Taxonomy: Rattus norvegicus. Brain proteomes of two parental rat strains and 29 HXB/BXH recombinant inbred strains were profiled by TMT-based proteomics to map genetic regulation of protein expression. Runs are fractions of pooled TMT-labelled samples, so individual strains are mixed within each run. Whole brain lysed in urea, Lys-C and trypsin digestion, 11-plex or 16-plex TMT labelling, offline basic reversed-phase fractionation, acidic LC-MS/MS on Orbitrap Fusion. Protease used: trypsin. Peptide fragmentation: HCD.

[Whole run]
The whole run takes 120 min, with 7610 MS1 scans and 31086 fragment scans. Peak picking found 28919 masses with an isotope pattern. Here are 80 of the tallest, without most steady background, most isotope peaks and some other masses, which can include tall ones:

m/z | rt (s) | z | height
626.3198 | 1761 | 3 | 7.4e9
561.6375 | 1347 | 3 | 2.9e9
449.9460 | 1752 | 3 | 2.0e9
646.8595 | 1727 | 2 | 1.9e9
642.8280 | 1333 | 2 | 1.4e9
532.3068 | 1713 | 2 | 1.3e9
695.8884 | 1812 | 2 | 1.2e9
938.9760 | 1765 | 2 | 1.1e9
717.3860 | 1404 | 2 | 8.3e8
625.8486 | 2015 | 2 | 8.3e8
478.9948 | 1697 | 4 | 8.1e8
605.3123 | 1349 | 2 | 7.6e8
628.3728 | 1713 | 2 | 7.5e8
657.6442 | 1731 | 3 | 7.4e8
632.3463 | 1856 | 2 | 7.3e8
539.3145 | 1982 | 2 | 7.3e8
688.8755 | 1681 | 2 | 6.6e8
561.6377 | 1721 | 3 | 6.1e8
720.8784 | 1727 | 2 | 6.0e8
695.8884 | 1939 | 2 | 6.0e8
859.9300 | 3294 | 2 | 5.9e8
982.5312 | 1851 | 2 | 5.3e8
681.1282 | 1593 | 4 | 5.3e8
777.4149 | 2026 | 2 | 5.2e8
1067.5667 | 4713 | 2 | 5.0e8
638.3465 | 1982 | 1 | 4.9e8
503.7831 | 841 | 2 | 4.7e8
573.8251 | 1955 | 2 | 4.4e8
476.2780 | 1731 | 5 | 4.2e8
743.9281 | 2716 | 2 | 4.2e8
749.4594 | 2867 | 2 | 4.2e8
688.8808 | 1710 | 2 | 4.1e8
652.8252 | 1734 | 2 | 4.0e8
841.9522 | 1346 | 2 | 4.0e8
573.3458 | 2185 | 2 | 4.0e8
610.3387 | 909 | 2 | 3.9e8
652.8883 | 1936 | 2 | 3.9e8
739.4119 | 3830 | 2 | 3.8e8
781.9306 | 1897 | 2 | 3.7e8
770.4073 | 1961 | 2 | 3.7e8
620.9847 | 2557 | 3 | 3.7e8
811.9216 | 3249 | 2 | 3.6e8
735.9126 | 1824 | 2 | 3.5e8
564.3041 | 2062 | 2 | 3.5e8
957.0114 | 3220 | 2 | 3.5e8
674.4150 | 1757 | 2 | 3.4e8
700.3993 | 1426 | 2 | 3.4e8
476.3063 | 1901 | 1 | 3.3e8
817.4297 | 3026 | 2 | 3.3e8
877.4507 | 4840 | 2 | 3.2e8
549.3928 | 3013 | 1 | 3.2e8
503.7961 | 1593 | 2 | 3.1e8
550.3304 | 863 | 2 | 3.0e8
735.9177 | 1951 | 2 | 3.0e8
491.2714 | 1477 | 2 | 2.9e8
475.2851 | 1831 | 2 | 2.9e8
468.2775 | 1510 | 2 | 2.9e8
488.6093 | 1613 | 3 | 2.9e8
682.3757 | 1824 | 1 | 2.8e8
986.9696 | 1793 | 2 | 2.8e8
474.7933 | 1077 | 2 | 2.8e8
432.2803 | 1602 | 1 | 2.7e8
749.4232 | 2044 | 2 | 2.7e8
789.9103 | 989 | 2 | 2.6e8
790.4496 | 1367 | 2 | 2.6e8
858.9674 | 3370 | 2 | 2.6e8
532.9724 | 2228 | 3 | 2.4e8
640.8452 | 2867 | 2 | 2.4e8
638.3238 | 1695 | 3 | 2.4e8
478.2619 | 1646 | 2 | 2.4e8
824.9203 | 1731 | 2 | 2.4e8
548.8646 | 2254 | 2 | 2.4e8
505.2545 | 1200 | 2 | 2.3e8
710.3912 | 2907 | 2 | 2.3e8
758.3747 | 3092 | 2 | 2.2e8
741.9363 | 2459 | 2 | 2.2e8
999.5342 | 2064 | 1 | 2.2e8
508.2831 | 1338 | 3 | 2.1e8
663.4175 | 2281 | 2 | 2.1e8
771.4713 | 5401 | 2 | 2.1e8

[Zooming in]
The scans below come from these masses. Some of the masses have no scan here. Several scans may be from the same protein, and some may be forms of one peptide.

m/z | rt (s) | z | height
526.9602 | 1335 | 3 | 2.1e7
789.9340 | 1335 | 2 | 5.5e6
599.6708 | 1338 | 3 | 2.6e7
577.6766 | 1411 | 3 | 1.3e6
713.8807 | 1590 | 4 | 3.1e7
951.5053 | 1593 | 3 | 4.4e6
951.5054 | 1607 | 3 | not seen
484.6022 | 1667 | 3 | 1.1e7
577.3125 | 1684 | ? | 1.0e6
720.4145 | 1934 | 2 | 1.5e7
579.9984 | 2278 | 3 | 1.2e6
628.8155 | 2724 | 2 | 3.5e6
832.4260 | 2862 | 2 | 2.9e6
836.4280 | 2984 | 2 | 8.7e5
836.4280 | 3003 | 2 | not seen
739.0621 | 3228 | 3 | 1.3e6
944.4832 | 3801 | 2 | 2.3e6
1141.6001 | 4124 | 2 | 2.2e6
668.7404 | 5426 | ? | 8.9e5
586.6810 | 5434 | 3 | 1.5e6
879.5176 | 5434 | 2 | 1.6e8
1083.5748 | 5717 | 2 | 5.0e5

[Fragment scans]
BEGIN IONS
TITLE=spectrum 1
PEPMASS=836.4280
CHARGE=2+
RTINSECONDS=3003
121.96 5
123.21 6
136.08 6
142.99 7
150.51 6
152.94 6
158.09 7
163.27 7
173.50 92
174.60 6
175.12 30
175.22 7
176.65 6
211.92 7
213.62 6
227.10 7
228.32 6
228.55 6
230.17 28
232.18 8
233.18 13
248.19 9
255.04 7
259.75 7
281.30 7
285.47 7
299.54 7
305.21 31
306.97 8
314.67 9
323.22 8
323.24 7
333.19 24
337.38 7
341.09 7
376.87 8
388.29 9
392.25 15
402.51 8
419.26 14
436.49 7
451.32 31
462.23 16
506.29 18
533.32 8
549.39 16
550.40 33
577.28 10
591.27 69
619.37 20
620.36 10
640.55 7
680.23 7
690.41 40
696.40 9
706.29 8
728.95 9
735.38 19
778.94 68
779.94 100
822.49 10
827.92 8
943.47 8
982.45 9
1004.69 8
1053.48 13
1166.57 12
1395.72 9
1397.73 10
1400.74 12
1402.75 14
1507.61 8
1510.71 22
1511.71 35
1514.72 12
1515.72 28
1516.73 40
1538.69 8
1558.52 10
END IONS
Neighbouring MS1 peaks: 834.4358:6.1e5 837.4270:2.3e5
Suggested sequence: [TMTpro]-NSIAYLDEETGR 99%
Peak labels: 136.08 -> immonium Y | 158.09 -> y1-NH3 | 175.12 -> y1 | 305.21 -> whole tag | 333.19 -> y3 | 419.26 -> b1 | 462.23 -> y4 | 506.29 -> b2 | 591.27 -> y5 | 619.37 -> b3 | 690.41 -> b4 | 706.29 -> y6 | 827.92 -> prec-NH3++ | 982.45 -> y8 | 1053.48 -> y9 | 1166.57 -> y10

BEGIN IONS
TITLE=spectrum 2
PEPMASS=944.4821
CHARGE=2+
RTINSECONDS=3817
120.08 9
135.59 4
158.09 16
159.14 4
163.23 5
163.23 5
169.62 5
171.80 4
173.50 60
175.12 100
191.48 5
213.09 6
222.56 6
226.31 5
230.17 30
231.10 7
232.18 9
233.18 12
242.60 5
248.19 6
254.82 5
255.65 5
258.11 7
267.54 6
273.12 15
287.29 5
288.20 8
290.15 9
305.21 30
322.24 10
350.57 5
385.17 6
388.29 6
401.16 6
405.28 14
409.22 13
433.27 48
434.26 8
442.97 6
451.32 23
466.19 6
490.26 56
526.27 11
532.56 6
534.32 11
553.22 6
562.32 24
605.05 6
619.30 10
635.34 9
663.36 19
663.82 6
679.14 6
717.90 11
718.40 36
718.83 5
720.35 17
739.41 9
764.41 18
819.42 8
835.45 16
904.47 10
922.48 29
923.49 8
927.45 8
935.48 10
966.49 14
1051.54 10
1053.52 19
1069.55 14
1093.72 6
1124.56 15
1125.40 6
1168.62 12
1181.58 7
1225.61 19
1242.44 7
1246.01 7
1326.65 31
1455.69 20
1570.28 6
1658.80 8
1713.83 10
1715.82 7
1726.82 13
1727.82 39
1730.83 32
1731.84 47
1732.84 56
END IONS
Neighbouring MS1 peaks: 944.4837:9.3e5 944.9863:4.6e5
Suggested sequence: [TMTpro]-QETTASFVTESLDR 99%
Peak labels: 120.08 -> immonium F | 158.09 -> y1-NH3 | 175.12 -> y1 | 213.09 -> int ET-H2O | 231.10 -> int ET | 273.12 -> y2-NH3 | 290.15 -> y2 | 305.21 -> whole tag | 405.28 -> a1 | 433.27 -> b1 | 490.26 -> y4 | 534.32 -> a2 | 562.32 -> b2 | 619.30 -> y5 | 663.36 -> b3 | 663.82 -> y12++ | 720.35 -> y6 | 764.41 -> b4 | 819.42 -> y7 | 835.45 -> b5 | 904.47 -> b6-H2O | 922.48 -> b6 | 935.48 -> prec-H2O++ | 966.49 -> y8 | 1051.54 -> b7-H2O | 1053.52 -> y9 | 1069.55 -> b7 | 1124.56 -> y10 | 1168.62 -> b8 | 1225.61 -> y11 | 1326.65 -> y12 | 1455.69 -> y13

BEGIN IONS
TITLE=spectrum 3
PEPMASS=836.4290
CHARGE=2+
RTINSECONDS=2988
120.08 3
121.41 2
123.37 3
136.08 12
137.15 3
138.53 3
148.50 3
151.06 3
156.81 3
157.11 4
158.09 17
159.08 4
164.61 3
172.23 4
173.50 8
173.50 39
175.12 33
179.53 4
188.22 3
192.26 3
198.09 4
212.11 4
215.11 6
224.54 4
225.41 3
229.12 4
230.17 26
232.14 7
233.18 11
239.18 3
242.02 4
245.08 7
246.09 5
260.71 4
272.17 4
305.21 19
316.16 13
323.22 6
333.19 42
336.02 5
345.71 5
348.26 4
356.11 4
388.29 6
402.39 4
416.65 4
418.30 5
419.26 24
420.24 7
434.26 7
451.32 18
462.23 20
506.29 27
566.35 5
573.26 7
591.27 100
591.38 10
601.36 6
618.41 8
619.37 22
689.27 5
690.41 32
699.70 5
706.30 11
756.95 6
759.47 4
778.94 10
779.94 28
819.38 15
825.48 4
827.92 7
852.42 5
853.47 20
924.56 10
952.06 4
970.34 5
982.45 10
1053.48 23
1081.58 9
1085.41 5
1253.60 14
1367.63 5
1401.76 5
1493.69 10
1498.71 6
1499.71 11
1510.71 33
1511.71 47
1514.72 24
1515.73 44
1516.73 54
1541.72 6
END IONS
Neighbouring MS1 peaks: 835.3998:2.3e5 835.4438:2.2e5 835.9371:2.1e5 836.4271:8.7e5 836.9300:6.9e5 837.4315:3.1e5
Same precursor as scan 1 and at about the same time. Recurring here: scan 1's b4, y1, y3, y4, y5, y6, y8 and y9.
Suggested sequence: [TMTpro]-NSIAYLDEETGR 99%
Peak labels: 136.08 -> immonium Y | 157.11 -> y1-H2O | 158.09 -> y1-NH3 | 159.08 -> int TG | 175.12 -> y1 | 215.11 -> y2-NH3 | 229.12 -> int LD | 232.14 -> y2 | 245.08 -> int DE | 305.21 -> whole tag | 316.16 -> y3-NH3 | 333.19 -> y3 | 419.26 -> b1 | 462.23 -> y4 | 506.29 -> b2 | 573.26 -> y5-H2O | 591.27 -> y5 | 591.38 -> a3 | 601.36 -> b3-H2O | 619.37 -> b3 | 689.27 -> y6-NH3 | 690.41 -> b4 | 706.30 -> y6 | 819.38 -> y7 | 825.48 -> a5 | 827.92 -> prec-NH3++ | 853.47 -> b5 | 982.45 -> y8 | 1053.48 -> y9 | 1081.58 -> b7 | 1253.60 -> y11

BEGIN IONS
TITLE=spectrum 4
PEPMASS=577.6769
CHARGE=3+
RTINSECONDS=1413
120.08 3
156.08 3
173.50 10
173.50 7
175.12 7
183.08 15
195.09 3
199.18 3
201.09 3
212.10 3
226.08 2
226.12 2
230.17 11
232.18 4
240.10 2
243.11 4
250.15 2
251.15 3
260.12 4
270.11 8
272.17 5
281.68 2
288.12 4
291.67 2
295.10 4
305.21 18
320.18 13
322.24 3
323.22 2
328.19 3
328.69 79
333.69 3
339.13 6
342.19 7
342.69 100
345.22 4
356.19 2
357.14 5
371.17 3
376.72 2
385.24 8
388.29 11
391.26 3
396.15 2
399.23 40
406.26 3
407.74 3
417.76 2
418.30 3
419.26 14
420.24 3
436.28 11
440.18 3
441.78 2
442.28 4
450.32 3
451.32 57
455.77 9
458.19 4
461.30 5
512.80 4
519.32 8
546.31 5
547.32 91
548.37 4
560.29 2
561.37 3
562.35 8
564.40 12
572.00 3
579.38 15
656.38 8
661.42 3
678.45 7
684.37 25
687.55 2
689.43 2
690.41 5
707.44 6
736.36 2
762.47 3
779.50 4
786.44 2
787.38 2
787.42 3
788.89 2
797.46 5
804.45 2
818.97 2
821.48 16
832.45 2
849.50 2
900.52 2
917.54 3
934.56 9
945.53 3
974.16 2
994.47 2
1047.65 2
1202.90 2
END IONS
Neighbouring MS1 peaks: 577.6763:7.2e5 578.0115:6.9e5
Suggested sequence: [TMTpro]-NQHLINQQK[TMTpro] 99%
Peak labels: 243.11 -> int NQ | 251.15 -> int HL | 281.68 -> y2-NH3++ | 305.21 -> whole tag | 333.69 -> b3-H2O++ | 342.69 -> b3++ | 356.19 -> int INQ | 371.17 -> int NQQ | 391.26 -> a1 | 399.23 -> b4++ | 419.26 -> b1 | 451.32 -> y1 | 455.77 -> b5++ | 512.80 -> b6++ | 519.32 -> a2 | 547.32 -> b2 | 561.37 -> y2-H2O | 562.35 -> y2-NH3 | 572.00 -> prec-NH3+++ | 579.38 -> y2 | 656.38 -> a3 | 684.37 -> b3 | 689.43 -> y3-H2O | 690.41 -> y3-NH3 | 707.44 -> y3 | 797.46 -> b4 | 804.45 -> y4-NH3 | 821.48 -> y4 | 917.54 -> y5-NH3 | 934.56 -> y5 | 1047.65 -> y6

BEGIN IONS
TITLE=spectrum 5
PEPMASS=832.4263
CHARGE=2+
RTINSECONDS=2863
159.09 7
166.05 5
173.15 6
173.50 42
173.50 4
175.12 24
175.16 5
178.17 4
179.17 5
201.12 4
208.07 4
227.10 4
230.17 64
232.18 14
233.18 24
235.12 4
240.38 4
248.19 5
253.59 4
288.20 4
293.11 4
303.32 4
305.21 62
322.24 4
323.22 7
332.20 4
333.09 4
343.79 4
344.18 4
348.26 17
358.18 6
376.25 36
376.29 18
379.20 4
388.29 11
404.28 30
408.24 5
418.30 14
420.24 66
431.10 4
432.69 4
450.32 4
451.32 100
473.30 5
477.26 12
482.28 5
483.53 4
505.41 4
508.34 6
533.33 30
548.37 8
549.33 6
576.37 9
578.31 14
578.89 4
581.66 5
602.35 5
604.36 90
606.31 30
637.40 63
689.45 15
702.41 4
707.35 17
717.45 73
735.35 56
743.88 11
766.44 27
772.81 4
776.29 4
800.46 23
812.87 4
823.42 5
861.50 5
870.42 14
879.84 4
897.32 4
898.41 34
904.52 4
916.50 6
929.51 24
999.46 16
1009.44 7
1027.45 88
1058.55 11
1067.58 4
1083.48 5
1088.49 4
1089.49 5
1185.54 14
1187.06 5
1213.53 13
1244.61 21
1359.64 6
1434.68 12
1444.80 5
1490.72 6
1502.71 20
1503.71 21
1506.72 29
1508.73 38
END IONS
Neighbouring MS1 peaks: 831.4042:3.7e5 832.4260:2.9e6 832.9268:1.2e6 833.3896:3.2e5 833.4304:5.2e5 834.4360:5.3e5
Suggested sequence: [TMTpro]-DGEEYEWK[TMTpro] 99%
Peak labels: 159.09 -> immonium W | 305.21 -> whole tag | 420.24 -> b1 | 451.32 -> y1 | 477.26 -> b2 | 578.31 -> a3 | 606.31 -> b3 | 637.40 -> y2 | 707.35 -> a4 | 735.35 -> b4 | 766.44 -> y3 | 823.42 -> prec-H2O++ | 870.42 -> a5 | 898.41 -> b5 | 929.51 -> y4 | 999.46 -> a6 | 1009.44 -> b6-H2O | 1027.45 -> b6 | 1058.55 -> y5 | 1185.54 -> a7 | 1213.53 -> b7 | 1244.61 -> y7

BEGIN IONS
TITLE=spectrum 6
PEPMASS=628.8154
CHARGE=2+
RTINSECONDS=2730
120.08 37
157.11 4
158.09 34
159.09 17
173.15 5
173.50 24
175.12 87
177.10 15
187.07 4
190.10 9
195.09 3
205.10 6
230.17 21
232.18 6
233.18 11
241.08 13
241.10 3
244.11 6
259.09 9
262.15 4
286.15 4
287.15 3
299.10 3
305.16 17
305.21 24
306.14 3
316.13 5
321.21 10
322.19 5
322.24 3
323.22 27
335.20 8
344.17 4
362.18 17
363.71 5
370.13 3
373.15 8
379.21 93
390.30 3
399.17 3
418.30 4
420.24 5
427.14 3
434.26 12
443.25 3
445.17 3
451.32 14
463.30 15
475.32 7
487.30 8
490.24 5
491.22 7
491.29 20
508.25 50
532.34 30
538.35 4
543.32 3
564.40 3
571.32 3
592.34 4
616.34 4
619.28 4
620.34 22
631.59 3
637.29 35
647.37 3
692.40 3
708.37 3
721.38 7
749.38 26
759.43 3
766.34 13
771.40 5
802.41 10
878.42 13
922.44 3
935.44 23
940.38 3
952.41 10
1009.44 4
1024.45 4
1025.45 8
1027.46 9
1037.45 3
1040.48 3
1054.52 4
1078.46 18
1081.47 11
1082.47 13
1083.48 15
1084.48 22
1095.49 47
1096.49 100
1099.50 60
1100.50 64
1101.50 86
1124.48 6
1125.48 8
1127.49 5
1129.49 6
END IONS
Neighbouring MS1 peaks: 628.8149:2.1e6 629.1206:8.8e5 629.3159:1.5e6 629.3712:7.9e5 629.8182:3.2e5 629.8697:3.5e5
Suggested sequence: [TMTpro]-WEEEGFR 99%
Peak labels: 120.08 -> immonium F | 157.11 -> y1-H2O | 158.09 -> y1-NH3 | 159.09 -> immonium W | 175.12 -> y1 | 305.16 -> y2-NH3 | 305.21 -> whole tag | 322.19 -> y2 | 362.18 -> y3-NH3 | 379.21 -> y3 | 463.30 -> a1 | 490.24 -> y4-H2O | 491.22 -> y4-NH3 | 491.29 -> b1 | 508.25 -> y4 | 592.34 -> a2 | 619.28 -> y5-H2O | 620.34 -> b2 | 637.29 -> y5 | 721.38 -> a3 | 749.38 -> b3 | 766.34 -> y6 | 878.42 -> b4 | 935.44 -> b5

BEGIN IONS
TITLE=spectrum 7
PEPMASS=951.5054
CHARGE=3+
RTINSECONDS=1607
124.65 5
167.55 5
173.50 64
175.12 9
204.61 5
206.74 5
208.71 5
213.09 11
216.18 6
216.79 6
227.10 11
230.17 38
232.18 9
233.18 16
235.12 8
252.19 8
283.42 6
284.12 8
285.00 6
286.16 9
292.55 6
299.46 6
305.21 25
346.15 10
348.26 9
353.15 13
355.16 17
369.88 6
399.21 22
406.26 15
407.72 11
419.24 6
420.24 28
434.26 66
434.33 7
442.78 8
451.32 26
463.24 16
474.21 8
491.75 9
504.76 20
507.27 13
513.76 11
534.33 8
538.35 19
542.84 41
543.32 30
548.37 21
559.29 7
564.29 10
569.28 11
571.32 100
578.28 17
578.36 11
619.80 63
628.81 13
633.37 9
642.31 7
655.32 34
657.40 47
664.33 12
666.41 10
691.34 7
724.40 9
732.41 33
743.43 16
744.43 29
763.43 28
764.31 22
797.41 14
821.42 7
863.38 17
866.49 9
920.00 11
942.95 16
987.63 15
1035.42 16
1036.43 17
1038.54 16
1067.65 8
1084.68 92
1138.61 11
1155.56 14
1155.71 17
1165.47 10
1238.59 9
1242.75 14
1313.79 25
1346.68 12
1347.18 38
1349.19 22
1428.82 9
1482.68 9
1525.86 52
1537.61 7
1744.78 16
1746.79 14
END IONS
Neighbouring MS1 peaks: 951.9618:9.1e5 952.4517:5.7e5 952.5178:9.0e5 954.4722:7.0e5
Suggested sequence: [TMTpro]-EHPEQTETAPDASAPPSVRPK[TMTpro] 99%
Peak labels: 213.09 -> int PD | 227.10 -> int PE | 235.12 -> int HP | 284.12 -> int APD | 286.16 -> b2++ | 305.21 -> whole tag | 355.16 -> int PEQ | 399.21 -> b4++ | 406.26 -> a1 | 434.26 -> b1 | 451.32 -> y1 | 463.24 -> b5++ | 504.76 -> b6-H2O++ | 513.76 -> b6++ | 534.33 -> y7-NH3++ | 542.84 -> y7++ | 543.32 -> a2 | 548.37 -> y2 | 569.28 -> b7-H2O++ | 571.32 -> b2 | 578.28 -> b7++ | 578.36 -> y8++ | 619.80 -> b8-H2O++ | 628.81 -> b8++ | 655.32 -> b9-H2O++ | 657.40 -> y10++ | 664.33 -> b9++ | 763.43 -> y12++ | 797.41 -> b4 | 987.63 -> y6 | 1067.65 -> y7-NH3 | 1084.68 -> y7 | 1155.56 -> b7 | 1155.71 -> y8 | 1238.59 -> b8-H2O | 1242.75 -> y9 | 1313.79 -> y10 | 1428.82 -> y11 | 1525.86 -> y12

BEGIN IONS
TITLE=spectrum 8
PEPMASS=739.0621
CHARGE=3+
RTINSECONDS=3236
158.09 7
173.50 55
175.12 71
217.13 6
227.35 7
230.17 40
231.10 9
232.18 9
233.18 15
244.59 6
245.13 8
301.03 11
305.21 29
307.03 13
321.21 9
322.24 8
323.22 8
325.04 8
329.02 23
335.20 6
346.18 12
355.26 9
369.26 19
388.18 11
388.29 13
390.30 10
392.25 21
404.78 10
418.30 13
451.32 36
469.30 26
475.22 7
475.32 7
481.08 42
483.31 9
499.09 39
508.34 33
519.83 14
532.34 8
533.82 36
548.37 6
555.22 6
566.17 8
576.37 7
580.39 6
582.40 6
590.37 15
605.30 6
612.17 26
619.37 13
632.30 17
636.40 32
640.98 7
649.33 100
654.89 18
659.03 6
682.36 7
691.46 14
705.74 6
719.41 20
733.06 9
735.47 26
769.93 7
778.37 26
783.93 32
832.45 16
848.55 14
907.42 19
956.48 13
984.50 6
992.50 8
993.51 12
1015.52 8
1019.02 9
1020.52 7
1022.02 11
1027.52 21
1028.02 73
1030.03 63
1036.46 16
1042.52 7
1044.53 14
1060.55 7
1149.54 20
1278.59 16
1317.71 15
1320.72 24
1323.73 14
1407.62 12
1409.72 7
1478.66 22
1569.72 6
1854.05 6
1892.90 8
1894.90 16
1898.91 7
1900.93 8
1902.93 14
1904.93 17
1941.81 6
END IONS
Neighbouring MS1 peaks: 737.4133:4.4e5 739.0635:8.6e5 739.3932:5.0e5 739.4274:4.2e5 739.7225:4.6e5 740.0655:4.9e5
Suggested sequence: [TMTpro]-K[TMTpro]AEELEEEPFTER 99%
Peak labels: 158.09 -> y1-NH3 | 175.12 -> y1 | 305.21 -> whole tag | 346.18 -> int PFT | 369.26 -> b1++ | 388.18 -> y3-NH3 | 404.78 -> b2++ | 469.30 -> b3++ | 475.22 -> int EPFT | 533.82 -> b4++ | 590.37 -> b5++ | 632.30 -> y5-NH3 | 649.33 -> y5 | 654.89 -> b6++ | 719.41 -> b7++ | 733.06 -> prec-H2O+++ | 778.37 -> y6 | 783.93 -> b8++ | 832.45 -> b9++ | 907.42 -> y7 | 1036.46 -> y8 | 1149.54 -> y9 | 1278.59 -> y10 | 1407.62 -> y11 | 1478.66 -> y12

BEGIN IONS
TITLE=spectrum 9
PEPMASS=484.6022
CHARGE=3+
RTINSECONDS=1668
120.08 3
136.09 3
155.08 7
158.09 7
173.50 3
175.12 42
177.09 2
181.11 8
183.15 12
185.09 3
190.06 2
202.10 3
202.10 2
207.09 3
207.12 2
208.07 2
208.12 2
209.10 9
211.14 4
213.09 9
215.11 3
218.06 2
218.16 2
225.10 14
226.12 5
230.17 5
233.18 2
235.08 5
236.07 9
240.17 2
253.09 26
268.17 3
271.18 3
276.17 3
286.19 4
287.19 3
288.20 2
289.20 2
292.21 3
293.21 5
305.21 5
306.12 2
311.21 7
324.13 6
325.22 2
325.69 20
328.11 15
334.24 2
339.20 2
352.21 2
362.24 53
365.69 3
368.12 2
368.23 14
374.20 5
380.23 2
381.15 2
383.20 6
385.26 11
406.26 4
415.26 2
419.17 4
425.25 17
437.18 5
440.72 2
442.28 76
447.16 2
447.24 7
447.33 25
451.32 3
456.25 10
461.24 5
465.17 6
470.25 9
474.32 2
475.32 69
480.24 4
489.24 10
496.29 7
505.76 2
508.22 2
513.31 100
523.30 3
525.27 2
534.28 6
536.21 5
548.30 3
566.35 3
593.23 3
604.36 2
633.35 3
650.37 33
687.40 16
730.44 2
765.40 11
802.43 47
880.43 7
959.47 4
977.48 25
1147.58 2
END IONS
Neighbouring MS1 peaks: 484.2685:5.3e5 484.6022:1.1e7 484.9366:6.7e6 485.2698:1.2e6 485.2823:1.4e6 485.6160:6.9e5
Suggested sequence: [TMTpro]-GLPDDHAGPIR 99%
Peak labels: 155.08 -> int GP | 158.09 -> y1-NH3 | 175.12 -> y1 | 181.11 -> int HA-CO | 183.15 -> int LP-CO | 185.09 -> int PD-CO | 209.10 -> int HA | 211.14 -> int LP | 213.09 -> int PD | 225.10 -> int DH-CO | 226.12 -> int AGP | 253.09 -> int DH | 268.17 -> int GPI | 271.18 -> y2-NH3 | 288.20 -> y2 | 305.21 -> whole tag | 324.13 -> int DHA | 325.69 -> y6++ | 328.11 -> int PDD | 334.24 -> a1 | 339.20 -> int AGPI | 362.24 -> b1 | 368.12 -> int DDH | 368.23 -> y3-NH3 | 374.20 -> y7-H2O++ | 381.15 -> int DHAG | 383.20 -> y7++ | 385.26 -> y3 | 425.25 -> y4-NH3 | 440.72 -> y8++ | 442.28 -> y4 | 447.33 -> a2 | 461.24 -> b6-H2O++ | 465.17 -> int PDDH | 470.25 -> b6++ | 475.32 -> b2 | 480.24 -> y9-H2O++ | 489.24 -> y9++ | 496.29 -> y5-NH3 | 505.76 -> b7++ | 513.31 -> y5 | 525.27 -> b8-H2O++ | 534.28 -> b8++ | 536.21 -> int PDDHA | 593.23 -> int PDDHAG | 633.35 -> y6-NH3 | 650.37 -> y6 | 687.40 -> b4 | 765.40 -> y7 | 802.43 -> b5 | 880.43 -> y8 | 959.47 -> y9-H2O | 977.48 -> y9

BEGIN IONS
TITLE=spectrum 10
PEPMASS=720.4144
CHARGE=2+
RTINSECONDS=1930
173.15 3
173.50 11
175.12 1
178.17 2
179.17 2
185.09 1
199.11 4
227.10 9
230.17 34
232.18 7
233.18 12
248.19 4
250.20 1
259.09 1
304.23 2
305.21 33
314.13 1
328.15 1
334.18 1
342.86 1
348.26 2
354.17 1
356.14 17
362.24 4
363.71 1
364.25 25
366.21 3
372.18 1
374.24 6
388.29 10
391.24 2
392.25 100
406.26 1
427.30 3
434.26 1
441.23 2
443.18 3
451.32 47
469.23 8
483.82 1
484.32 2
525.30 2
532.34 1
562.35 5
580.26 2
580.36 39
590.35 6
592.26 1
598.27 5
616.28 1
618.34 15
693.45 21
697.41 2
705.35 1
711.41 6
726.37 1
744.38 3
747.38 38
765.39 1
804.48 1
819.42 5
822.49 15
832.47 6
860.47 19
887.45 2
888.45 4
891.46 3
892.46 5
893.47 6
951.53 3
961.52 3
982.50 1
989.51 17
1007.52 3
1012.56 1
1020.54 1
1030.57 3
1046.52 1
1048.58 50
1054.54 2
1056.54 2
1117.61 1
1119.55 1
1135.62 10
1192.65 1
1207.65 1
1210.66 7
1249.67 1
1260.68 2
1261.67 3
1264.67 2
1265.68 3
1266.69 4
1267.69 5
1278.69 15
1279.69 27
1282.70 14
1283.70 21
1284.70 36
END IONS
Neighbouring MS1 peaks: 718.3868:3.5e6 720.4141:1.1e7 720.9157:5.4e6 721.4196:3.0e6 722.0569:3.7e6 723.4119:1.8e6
Suggested sequence: [TMTpro]-SPEEIEK[TMTpro] 60%; alternatively [TMTpro]-SPEELEK[TMTpro] 40%
Mass alone cannot separate the I and L versions.
Peak labels under the best match: 199.11 -> int PE-CO | 227.10 -> int PE | 259.09 -> int EE | 305.21 -> whole tag | 354.17 -> int EEI-H2O | 356.14 -> int PEE | 364.25 -> a1 | 372.18 -> int EEI | 392.25 -> b1 | 451.32 -> y1 | 469.23 -> int PEEI | 562.35 -> y2-H2O | 580.36 -> y2 | 590.35 -> a3 | 598.27 -> int PEEIE | 618.34 -> b3 | 693.45 -> y3 | 711.41 -> prec-H2O++ | 747.38 -> b4 | 804.48 -> y4-H2O | 822.49 -> y4 | 832.47 -> a5 | 860.47 -> b5 | 951.53 -> y5 | 961.52 -> a6 | 989.51 -> b6 | 1030.57 -> y6-H2O | 1048.58 -> y6

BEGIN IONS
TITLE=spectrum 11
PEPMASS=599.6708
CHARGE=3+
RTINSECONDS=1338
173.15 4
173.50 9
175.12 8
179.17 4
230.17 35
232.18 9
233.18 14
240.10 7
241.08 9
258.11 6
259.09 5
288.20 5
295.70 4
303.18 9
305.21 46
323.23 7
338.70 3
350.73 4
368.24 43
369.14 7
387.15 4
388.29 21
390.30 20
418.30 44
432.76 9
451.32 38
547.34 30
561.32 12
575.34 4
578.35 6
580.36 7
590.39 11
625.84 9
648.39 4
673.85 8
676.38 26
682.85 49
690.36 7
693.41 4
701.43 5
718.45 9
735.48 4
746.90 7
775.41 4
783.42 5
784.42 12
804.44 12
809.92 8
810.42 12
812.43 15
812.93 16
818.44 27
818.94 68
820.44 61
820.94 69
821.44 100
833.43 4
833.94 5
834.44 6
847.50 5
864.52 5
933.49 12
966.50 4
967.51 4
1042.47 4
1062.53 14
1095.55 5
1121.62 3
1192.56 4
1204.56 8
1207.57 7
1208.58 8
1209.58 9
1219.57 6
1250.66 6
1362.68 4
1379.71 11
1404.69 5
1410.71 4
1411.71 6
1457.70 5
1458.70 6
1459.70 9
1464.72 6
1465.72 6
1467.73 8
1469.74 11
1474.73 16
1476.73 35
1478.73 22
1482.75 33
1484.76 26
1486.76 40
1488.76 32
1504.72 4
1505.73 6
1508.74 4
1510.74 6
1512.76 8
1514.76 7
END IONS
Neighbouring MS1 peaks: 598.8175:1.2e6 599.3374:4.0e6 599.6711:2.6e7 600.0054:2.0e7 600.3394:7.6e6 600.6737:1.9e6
Suggested sequence: [TMTpro]-IEEQEEQRK[TMTpro] 99%
Peak labels: 295.70 -> y2-NH3++ | 305.21 -> whole tag | 368.24 -> y3++ | 369.14 -> int EEQ-H2O | 387.15 -> int EEQ | 390.30 -> a1 | 418.30 -> b1 | 432.76 -> y4++ | 451.32 -> y1 | 547.34 -> b2 | 561.32 -> y6++ | 590.39 -> y2-NH3 | 625.84 -> y7++ | 648.39 -> a3 | 673.85 -> b8++ | 676.38 -> b3 | 690.36 -> y8++ | 718.45 -> y3-NH3 | 735.48 -> y3 | 804.44 -> b4 | 847.50 -> y4-NH3 | 864.52 -> y4 | 933.49 -> b5 | 1062.53 -> b6 | 1121.62 -> y6 | 1250.66 -> y7 | 1362.68 -> y8-NH3 | 1379.71 -> y8

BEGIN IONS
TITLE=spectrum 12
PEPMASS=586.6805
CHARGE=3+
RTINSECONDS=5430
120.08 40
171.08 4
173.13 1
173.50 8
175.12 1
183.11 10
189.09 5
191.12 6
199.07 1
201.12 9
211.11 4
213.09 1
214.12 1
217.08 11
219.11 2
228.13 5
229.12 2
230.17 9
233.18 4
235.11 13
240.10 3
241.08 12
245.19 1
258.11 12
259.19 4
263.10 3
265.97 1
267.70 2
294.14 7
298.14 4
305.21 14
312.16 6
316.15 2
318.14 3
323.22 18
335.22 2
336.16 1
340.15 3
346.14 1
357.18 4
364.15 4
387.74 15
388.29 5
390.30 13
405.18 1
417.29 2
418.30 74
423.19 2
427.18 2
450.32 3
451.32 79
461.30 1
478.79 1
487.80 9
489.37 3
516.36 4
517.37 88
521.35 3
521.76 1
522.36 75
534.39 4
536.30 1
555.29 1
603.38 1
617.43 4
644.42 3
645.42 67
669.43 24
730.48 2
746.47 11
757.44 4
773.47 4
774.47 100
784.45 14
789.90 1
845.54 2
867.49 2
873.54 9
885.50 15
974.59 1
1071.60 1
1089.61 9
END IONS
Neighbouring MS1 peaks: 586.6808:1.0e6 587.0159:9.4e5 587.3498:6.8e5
Suggested sequence: [TMTpro]-LVQEVTDFAK[TMTpro] 99%
Peak labels: 120.08 -> immonium F | 173.13 -> int VT-CO | 183.11 -> int VT-H2O | 189.09 -> int TD-CO | 191.12 -> int FA-CO | 199.07 -> int TD-H2O | 201.12 -> int VT | 211.11 -> int EV-H2O | 217.08 -> int TD | 219.11 -> int FA | 228.13 -> int VQ | 229.12 -> int EV | 235.11 -> int DF-CO | 240.10 -> int QE-H2O | 258.11 -> int QE | 263.10 -> int DF | 298.14 -> int VTD-H2O | 305.21 -> whole tag | 316.15 -> int VTD | 335.22 -> y3++ | 346.14 -> int TDF-H2O | 357.18 -> int VQE | 364.15 -> int TDF | 390.30 -> a1 | 418.30 -> b1 | 451.32 -> y1 | 489.37 -> a2 | 517.37 -> b2 | 522.36 -> y2 | 617.43 -> a3 | 645.42 -> b3 | 669.43 -> y3 | 746.47 -> a4 | 757.44 -> b4-NH3 | 774.47 -> b4 | 784.45 -> y4 | 845.54 -> a5 | 867.49 -> y5-H2O | 873.54 -> b5 | 885.50 -> y5 | 974.59 -> b6 | 1071.60 -> b7-H2O | 1089.61 -> b7

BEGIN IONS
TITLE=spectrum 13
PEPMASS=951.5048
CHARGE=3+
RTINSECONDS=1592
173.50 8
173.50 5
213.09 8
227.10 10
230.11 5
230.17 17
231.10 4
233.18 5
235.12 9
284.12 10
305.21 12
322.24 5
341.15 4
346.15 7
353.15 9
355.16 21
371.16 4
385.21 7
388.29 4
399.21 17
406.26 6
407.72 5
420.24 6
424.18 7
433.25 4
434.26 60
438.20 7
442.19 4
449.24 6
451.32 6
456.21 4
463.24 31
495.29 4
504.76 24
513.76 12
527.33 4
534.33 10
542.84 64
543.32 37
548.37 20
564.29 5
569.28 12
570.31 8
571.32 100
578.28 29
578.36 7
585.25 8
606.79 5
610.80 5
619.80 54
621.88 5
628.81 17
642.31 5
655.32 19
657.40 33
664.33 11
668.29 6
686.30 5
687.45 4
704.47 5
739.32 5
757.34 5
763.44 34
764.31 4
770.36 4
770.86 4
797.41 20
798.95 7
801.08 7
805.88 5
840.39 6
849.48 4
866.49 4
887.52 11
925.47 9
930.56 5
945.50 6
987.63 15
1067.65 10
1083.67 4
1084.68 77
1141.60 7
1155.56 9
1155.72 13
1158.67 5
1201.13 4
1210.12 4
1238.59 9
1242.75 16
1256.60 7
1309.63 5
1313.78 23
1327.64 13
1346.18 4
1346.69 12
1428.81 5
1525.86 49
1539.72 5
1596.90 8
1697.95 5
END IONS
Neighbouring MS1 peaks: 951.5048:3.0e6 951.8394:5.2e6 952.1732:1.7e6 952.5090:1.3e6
The same precursor as scan 7 and at about the same time. Recurring here: that scan's y8, y8++, y9, y10, y10++, y11, y12 and y12++.
Suggested sequence: [TMTpro]-EHPEQTETAPDASAPPSVRPK[TMTpro] 99%
Peak labels: 213.09 -> int PD | 227.10 -> int PE | 230.11 -> int QT | 231.10 -> int TE | 235.12 -> int HP | 284.12 -> int APD | 305.21 -> whole tag | 355.16 -> int PEQ | 371.16 -> int PDAS | 399.21 -> b4++ | 406.26 -> a1 | 434.26 -> b1 | 442.19 -> int PDASA | 451.32 -> y1 | 456.21 -> int PEQT | 463.24 -> b5++ | 504.76 -> b6-H2O++ | 513.76 -> b6++ | 534.33 -> y7-NH3++ | 542.84 -> y7++ | 543.32 -> a2 | 548.37 -> y2 | 569.28 -> b7-H2O++ | 571.32 -> b2 | 578.28 -> b7++ | 578.36 -> y8++ | 585.25 -> int PEQTE | 619.80 -> b8-H2O++ | 621.88 -> y9++ | 628.81 -> b8++ | 655.32 -> b9-H2O++ | 657.40 -> y10++ | 664.33 -> b9++ | 686.30 -> int PEQTET | 687.45 -> y3-NH3 | 704.47 -> y3 | 763.44 -> y12++ | 770.36 -> b11++ | 770.86 -> b11++ M+1 | 797.41 -> b4 | 798.95 -> y13++ | 805.88 -> b12++ | 840.39 -> b13-H2O++ | 849.48 -> y14++ | 925.47 -> b5 | 945.50 -> prec-H2O+++ | 987.63 -> y6 | 1067.65 -> y7-NH3 | 1084.68 -> y7 | 1141.60 -> y19++ | 1155.56 -> b7 | 1155.72 -> y8 | 1201.13 -> y20-H2O++ | 1210.12 -> y20++ | 1238.59 -> b8-H2O | 1242.75 -> y9 | 1256.60 -> b8 | 1309.63 -> b9-H2O | 1313.78 -> y10 | 1327.64 -> b9 | 1428.81 -> y11 | 1525.86 -> y12 | 1539.72 -> b11 | 1596.90 -> y13 | 1697.95 -> y14

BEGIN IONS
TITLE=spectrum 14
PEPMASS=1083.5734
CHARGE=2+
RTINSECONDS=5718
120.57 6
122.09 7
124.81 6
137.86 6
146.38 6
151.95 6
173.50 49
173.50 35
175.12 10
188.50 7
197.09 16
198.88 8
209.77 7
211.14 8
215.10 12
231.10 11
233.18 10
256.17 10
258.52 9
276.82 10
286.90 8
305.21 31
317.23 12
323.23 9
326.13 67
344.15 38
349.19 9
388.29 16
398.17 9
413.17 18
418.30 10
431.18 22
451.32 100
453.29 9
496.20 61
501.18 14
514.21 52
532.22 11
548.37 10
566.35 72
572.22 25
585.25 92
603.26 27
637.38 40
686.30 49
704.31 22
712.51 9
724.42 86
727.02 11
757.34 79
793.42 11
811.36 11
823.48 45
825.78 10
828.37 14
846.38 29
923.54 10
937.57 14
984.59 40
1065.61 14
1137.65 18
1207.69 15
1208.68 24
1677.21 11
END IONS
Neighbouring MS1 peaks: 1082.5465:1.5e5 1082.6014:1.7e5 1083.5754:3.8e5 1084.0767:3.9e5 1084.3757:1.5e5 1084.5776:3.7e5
Suggested sequence: [Acetyl]-ATESTATAAIAAELVSADK[TMTpro] 99%
Peak labels: 197.09 -> b2-H2O | 215.10 -> b2 | 231.10 -> int TE | 256.17 -> int AAI | 305.21 -> whole tag | 326.13 -> b3-H2O | 344.15 -> b3 | 413.17 -> b4-H2O | 431.18 -> b4 | 451.32 -> y1 | 514.21 -> b5-H2O | 532.22 -> b5 | 566.35 -> y2 | 585.25 -> b6-H2O | 603.26 -> b6 | 637.38 -> y3 | 686.30 -> b7-H2O | 704.31 -> b7 | 724.42 -> y4 | 757.34 -> b8-H2O | 823.48 -> y5 | 828.37 -> b9-H2O | 846.38 -> b9 | 1065.61 -> y7 | 1207.69 -> y9

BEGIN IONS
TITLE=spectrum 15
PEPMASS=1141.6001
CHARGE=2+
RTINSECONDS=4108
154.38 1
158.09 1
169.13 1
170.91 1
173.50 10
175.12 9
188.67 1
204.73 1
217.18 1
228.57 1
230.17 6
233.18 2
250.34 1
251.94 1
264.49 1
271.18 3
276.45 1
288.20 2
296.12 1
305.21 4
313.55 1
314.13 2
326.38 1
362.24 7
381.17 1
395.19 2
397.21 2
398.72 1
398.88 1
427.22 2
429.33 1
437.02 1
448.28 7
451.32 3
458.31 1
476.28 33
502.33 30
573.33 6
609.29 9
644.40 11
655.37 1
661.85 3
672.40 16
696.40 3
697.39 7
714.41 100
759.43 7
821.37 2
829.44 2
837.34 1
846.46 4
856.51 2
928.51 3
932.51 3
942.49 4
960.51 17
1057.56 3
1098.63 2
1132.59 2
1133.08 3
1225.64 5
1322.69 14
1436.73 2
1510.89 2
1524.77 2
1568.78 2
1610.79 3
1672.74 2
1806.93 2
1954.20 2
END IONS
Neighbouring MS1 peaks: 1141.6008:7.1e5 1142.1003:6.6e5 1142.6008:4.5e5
Suggested sequence: [TMTpro]-GNPVSSNPPAEVDPDTILR 99%
Peak labels: 158.09 -> y1-NH3 | 175.12 -> y1 | 271.18 -> y2-NH3 | 288.20 -> y2 | 296.12 -> int PDT-H2O | 305.21 -> whole tag | 314.13 -> int PDT | 362.24 -> b1 | 395.19 -> int PPAE | 397.21 -> int PAEV | 427.22 -> int PDTI | 448.28 -> a2 | 476.28 -> b2 | 502.33 -> y4 | 573.33 -> b3 | 609.29 -> int PPAEVD | 644.40 -> a4 | 655.37 -> b4-NH3 | 661.85 -> y12++ | 672.40 -> b4 | 696.40 -> y6-H2O | 697.39 -> y6-NH3 | 714.41 -> y6 | 759.43 -> b5 | 829.44 -> y7 | 846.46 -> b6 | 928.51 -> y8 | 932.51 -> a7 | 942.49 -> b7-H2O | 960.51 -> b7 | 1057.56 -> b8 | 1132.59 -> prec-H2O++ | 1133.08 -> prec-NH3++ | 1225.64 -> b10 | 1322.69 -> y12 | 1436.73 -> y13 | 1568.78 -> b13 | 1610.79 -> y15 | 1806.93 -> y17

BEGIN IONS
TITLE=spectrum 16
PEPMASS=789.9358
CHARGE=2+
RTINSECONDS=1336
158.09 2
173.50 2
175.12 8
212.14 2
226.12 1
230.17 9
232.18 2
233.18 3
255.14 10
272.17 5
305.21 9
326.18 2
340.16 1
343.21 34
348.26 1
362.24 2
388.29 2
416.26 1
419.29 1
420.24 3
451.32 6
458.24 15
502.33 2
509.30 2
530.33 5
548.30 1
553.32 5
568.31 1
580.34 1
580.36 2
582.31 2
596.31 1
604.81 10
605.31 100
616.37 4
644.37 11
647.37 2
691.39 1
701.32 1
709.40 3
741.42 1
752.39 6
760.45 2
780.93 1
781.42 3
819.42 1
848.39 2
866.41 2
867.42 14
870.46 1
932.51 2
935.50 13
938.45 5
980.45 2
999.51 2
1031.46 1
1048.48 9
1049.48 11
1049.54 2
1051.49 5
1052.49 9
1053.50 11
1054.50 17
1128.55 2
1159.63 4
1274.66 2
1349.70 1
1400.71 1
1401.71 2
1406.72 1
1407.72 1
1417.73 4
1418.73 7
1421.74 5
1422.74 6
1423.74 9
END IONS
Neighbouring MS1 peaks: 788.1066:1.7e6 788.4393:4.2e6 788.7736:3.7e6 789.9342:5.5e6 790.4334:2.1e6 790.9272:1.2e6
Suggested sequence: [TMTpro]-DQVLHEHIQR 90%
Peak labels: 158.09 -> y1-NH3 | 175.12 -> y1 | 305.21 -> whole tag | 416.26 -> y3 | 420.24 -> b1 | 548.30 -> b2 | 553.32 -> y4 | 582.31 -> b7++ | 647.37 -> b3 | 760.45 -> b4 | 780.93 -> prec-H2O++ | 781.42 -> prec-NH3++ | 819.42 -> y6 | 932.51 -> y7 | 1159.63 -> y9
Likely co-fragmented peptide: [TMTpro]-PQNPEEEK[TMTpro] [z=2] - 451.32 -> y1 | 530.33 -> b2 | 580.36 -> y2 | 644.37 -> b3 | 709.40 -> y3 | 741.42 -> b4 | 870.46 -> b5 | 935.50 -> y5 | 999.51 -> b6 | 1049.54 -> y6 | 1128.55 -> b7

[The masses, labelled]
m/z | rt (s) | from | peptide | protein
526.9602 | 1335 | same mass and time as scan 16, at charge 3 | [TMTpro]-DQVLHEHIQR | Gapvd1
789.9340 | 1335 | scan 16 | [TMTpro]-DQVLHEHIQR | Gapvd1
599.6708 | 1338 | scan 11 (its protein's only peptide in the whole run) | [TMTpro]-IEEQEEQRK[TMTpro] | Eif4g3 (rests on one peptide)
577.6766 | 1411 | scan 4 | [TMTpro]-NQHLINQQK[TMTpro] | Tpr
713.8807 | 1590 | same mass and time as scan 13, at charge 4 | [TMTpro]-EHPEQTETAPDASAPPSVRPK[TMTpro] | Ube2o
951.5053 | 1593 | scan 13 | [TMTpro]-EHPEQTETAPDASAPPSVRPK[TMTpro] | Ube2o
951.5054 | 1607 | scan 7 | [TMTpro]-EHPEQTETAPDASAPPSVRPK[TMTpro] | Ube2o
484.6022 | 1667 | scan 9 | [TMTpro]-GLPDDHAGPIR | Aarsd1
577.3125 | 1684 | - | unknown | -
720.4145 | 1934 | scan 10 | [TMTpro]-SPEEIEK[TMTpro] (I or L uncertain) | Psma7 (or a close relative)
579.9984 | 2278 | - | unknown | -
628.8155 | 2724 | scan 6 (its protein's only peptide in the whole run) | [TMTpro]-WEEEGFR | Uap1l1 (rests on one peptide)
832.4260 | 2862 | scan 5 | [TMTpro]-DGEEYEWK[TMTpro] | Slc4a7
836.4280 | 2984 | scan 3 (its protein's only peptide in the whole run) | [TMTpro]-NSIAYLDEETGR | Col1a2 (rests on one peptide)
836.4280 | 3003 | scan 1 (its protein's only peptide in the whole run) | [TMTpro]-NSIAYLDEETGR | Col1a2 (rests on one peptide)
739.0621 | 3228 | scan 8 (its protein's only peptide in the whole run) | [TMTpro]-K[TMTpro]AEELEEEPFTER | Thrap3 (rests on one peptide)
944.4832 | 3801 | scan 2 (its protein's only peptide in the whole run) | [TMTpro]-QETTASFVTESLDR | Akap10 (rests on one peptide)
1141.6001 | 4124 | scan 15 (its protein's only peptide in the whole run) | [TMTpro]-GNPVSSNPPAEVDPDTILR | Poldip3 (rests on one peptide)
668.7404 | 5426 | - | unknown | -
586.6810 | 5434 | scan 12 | [TMTpro]-LVQEVTDFAK[TMTpro] | Alb
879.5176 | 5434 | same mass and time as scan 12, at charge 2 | [TMTpro]-LVQEVTDFAK[TMTpro] | Alb
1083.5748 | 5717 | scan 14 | [Acetyl]-ATESTATAAIAAELVSADK[TMTpro] | Nasp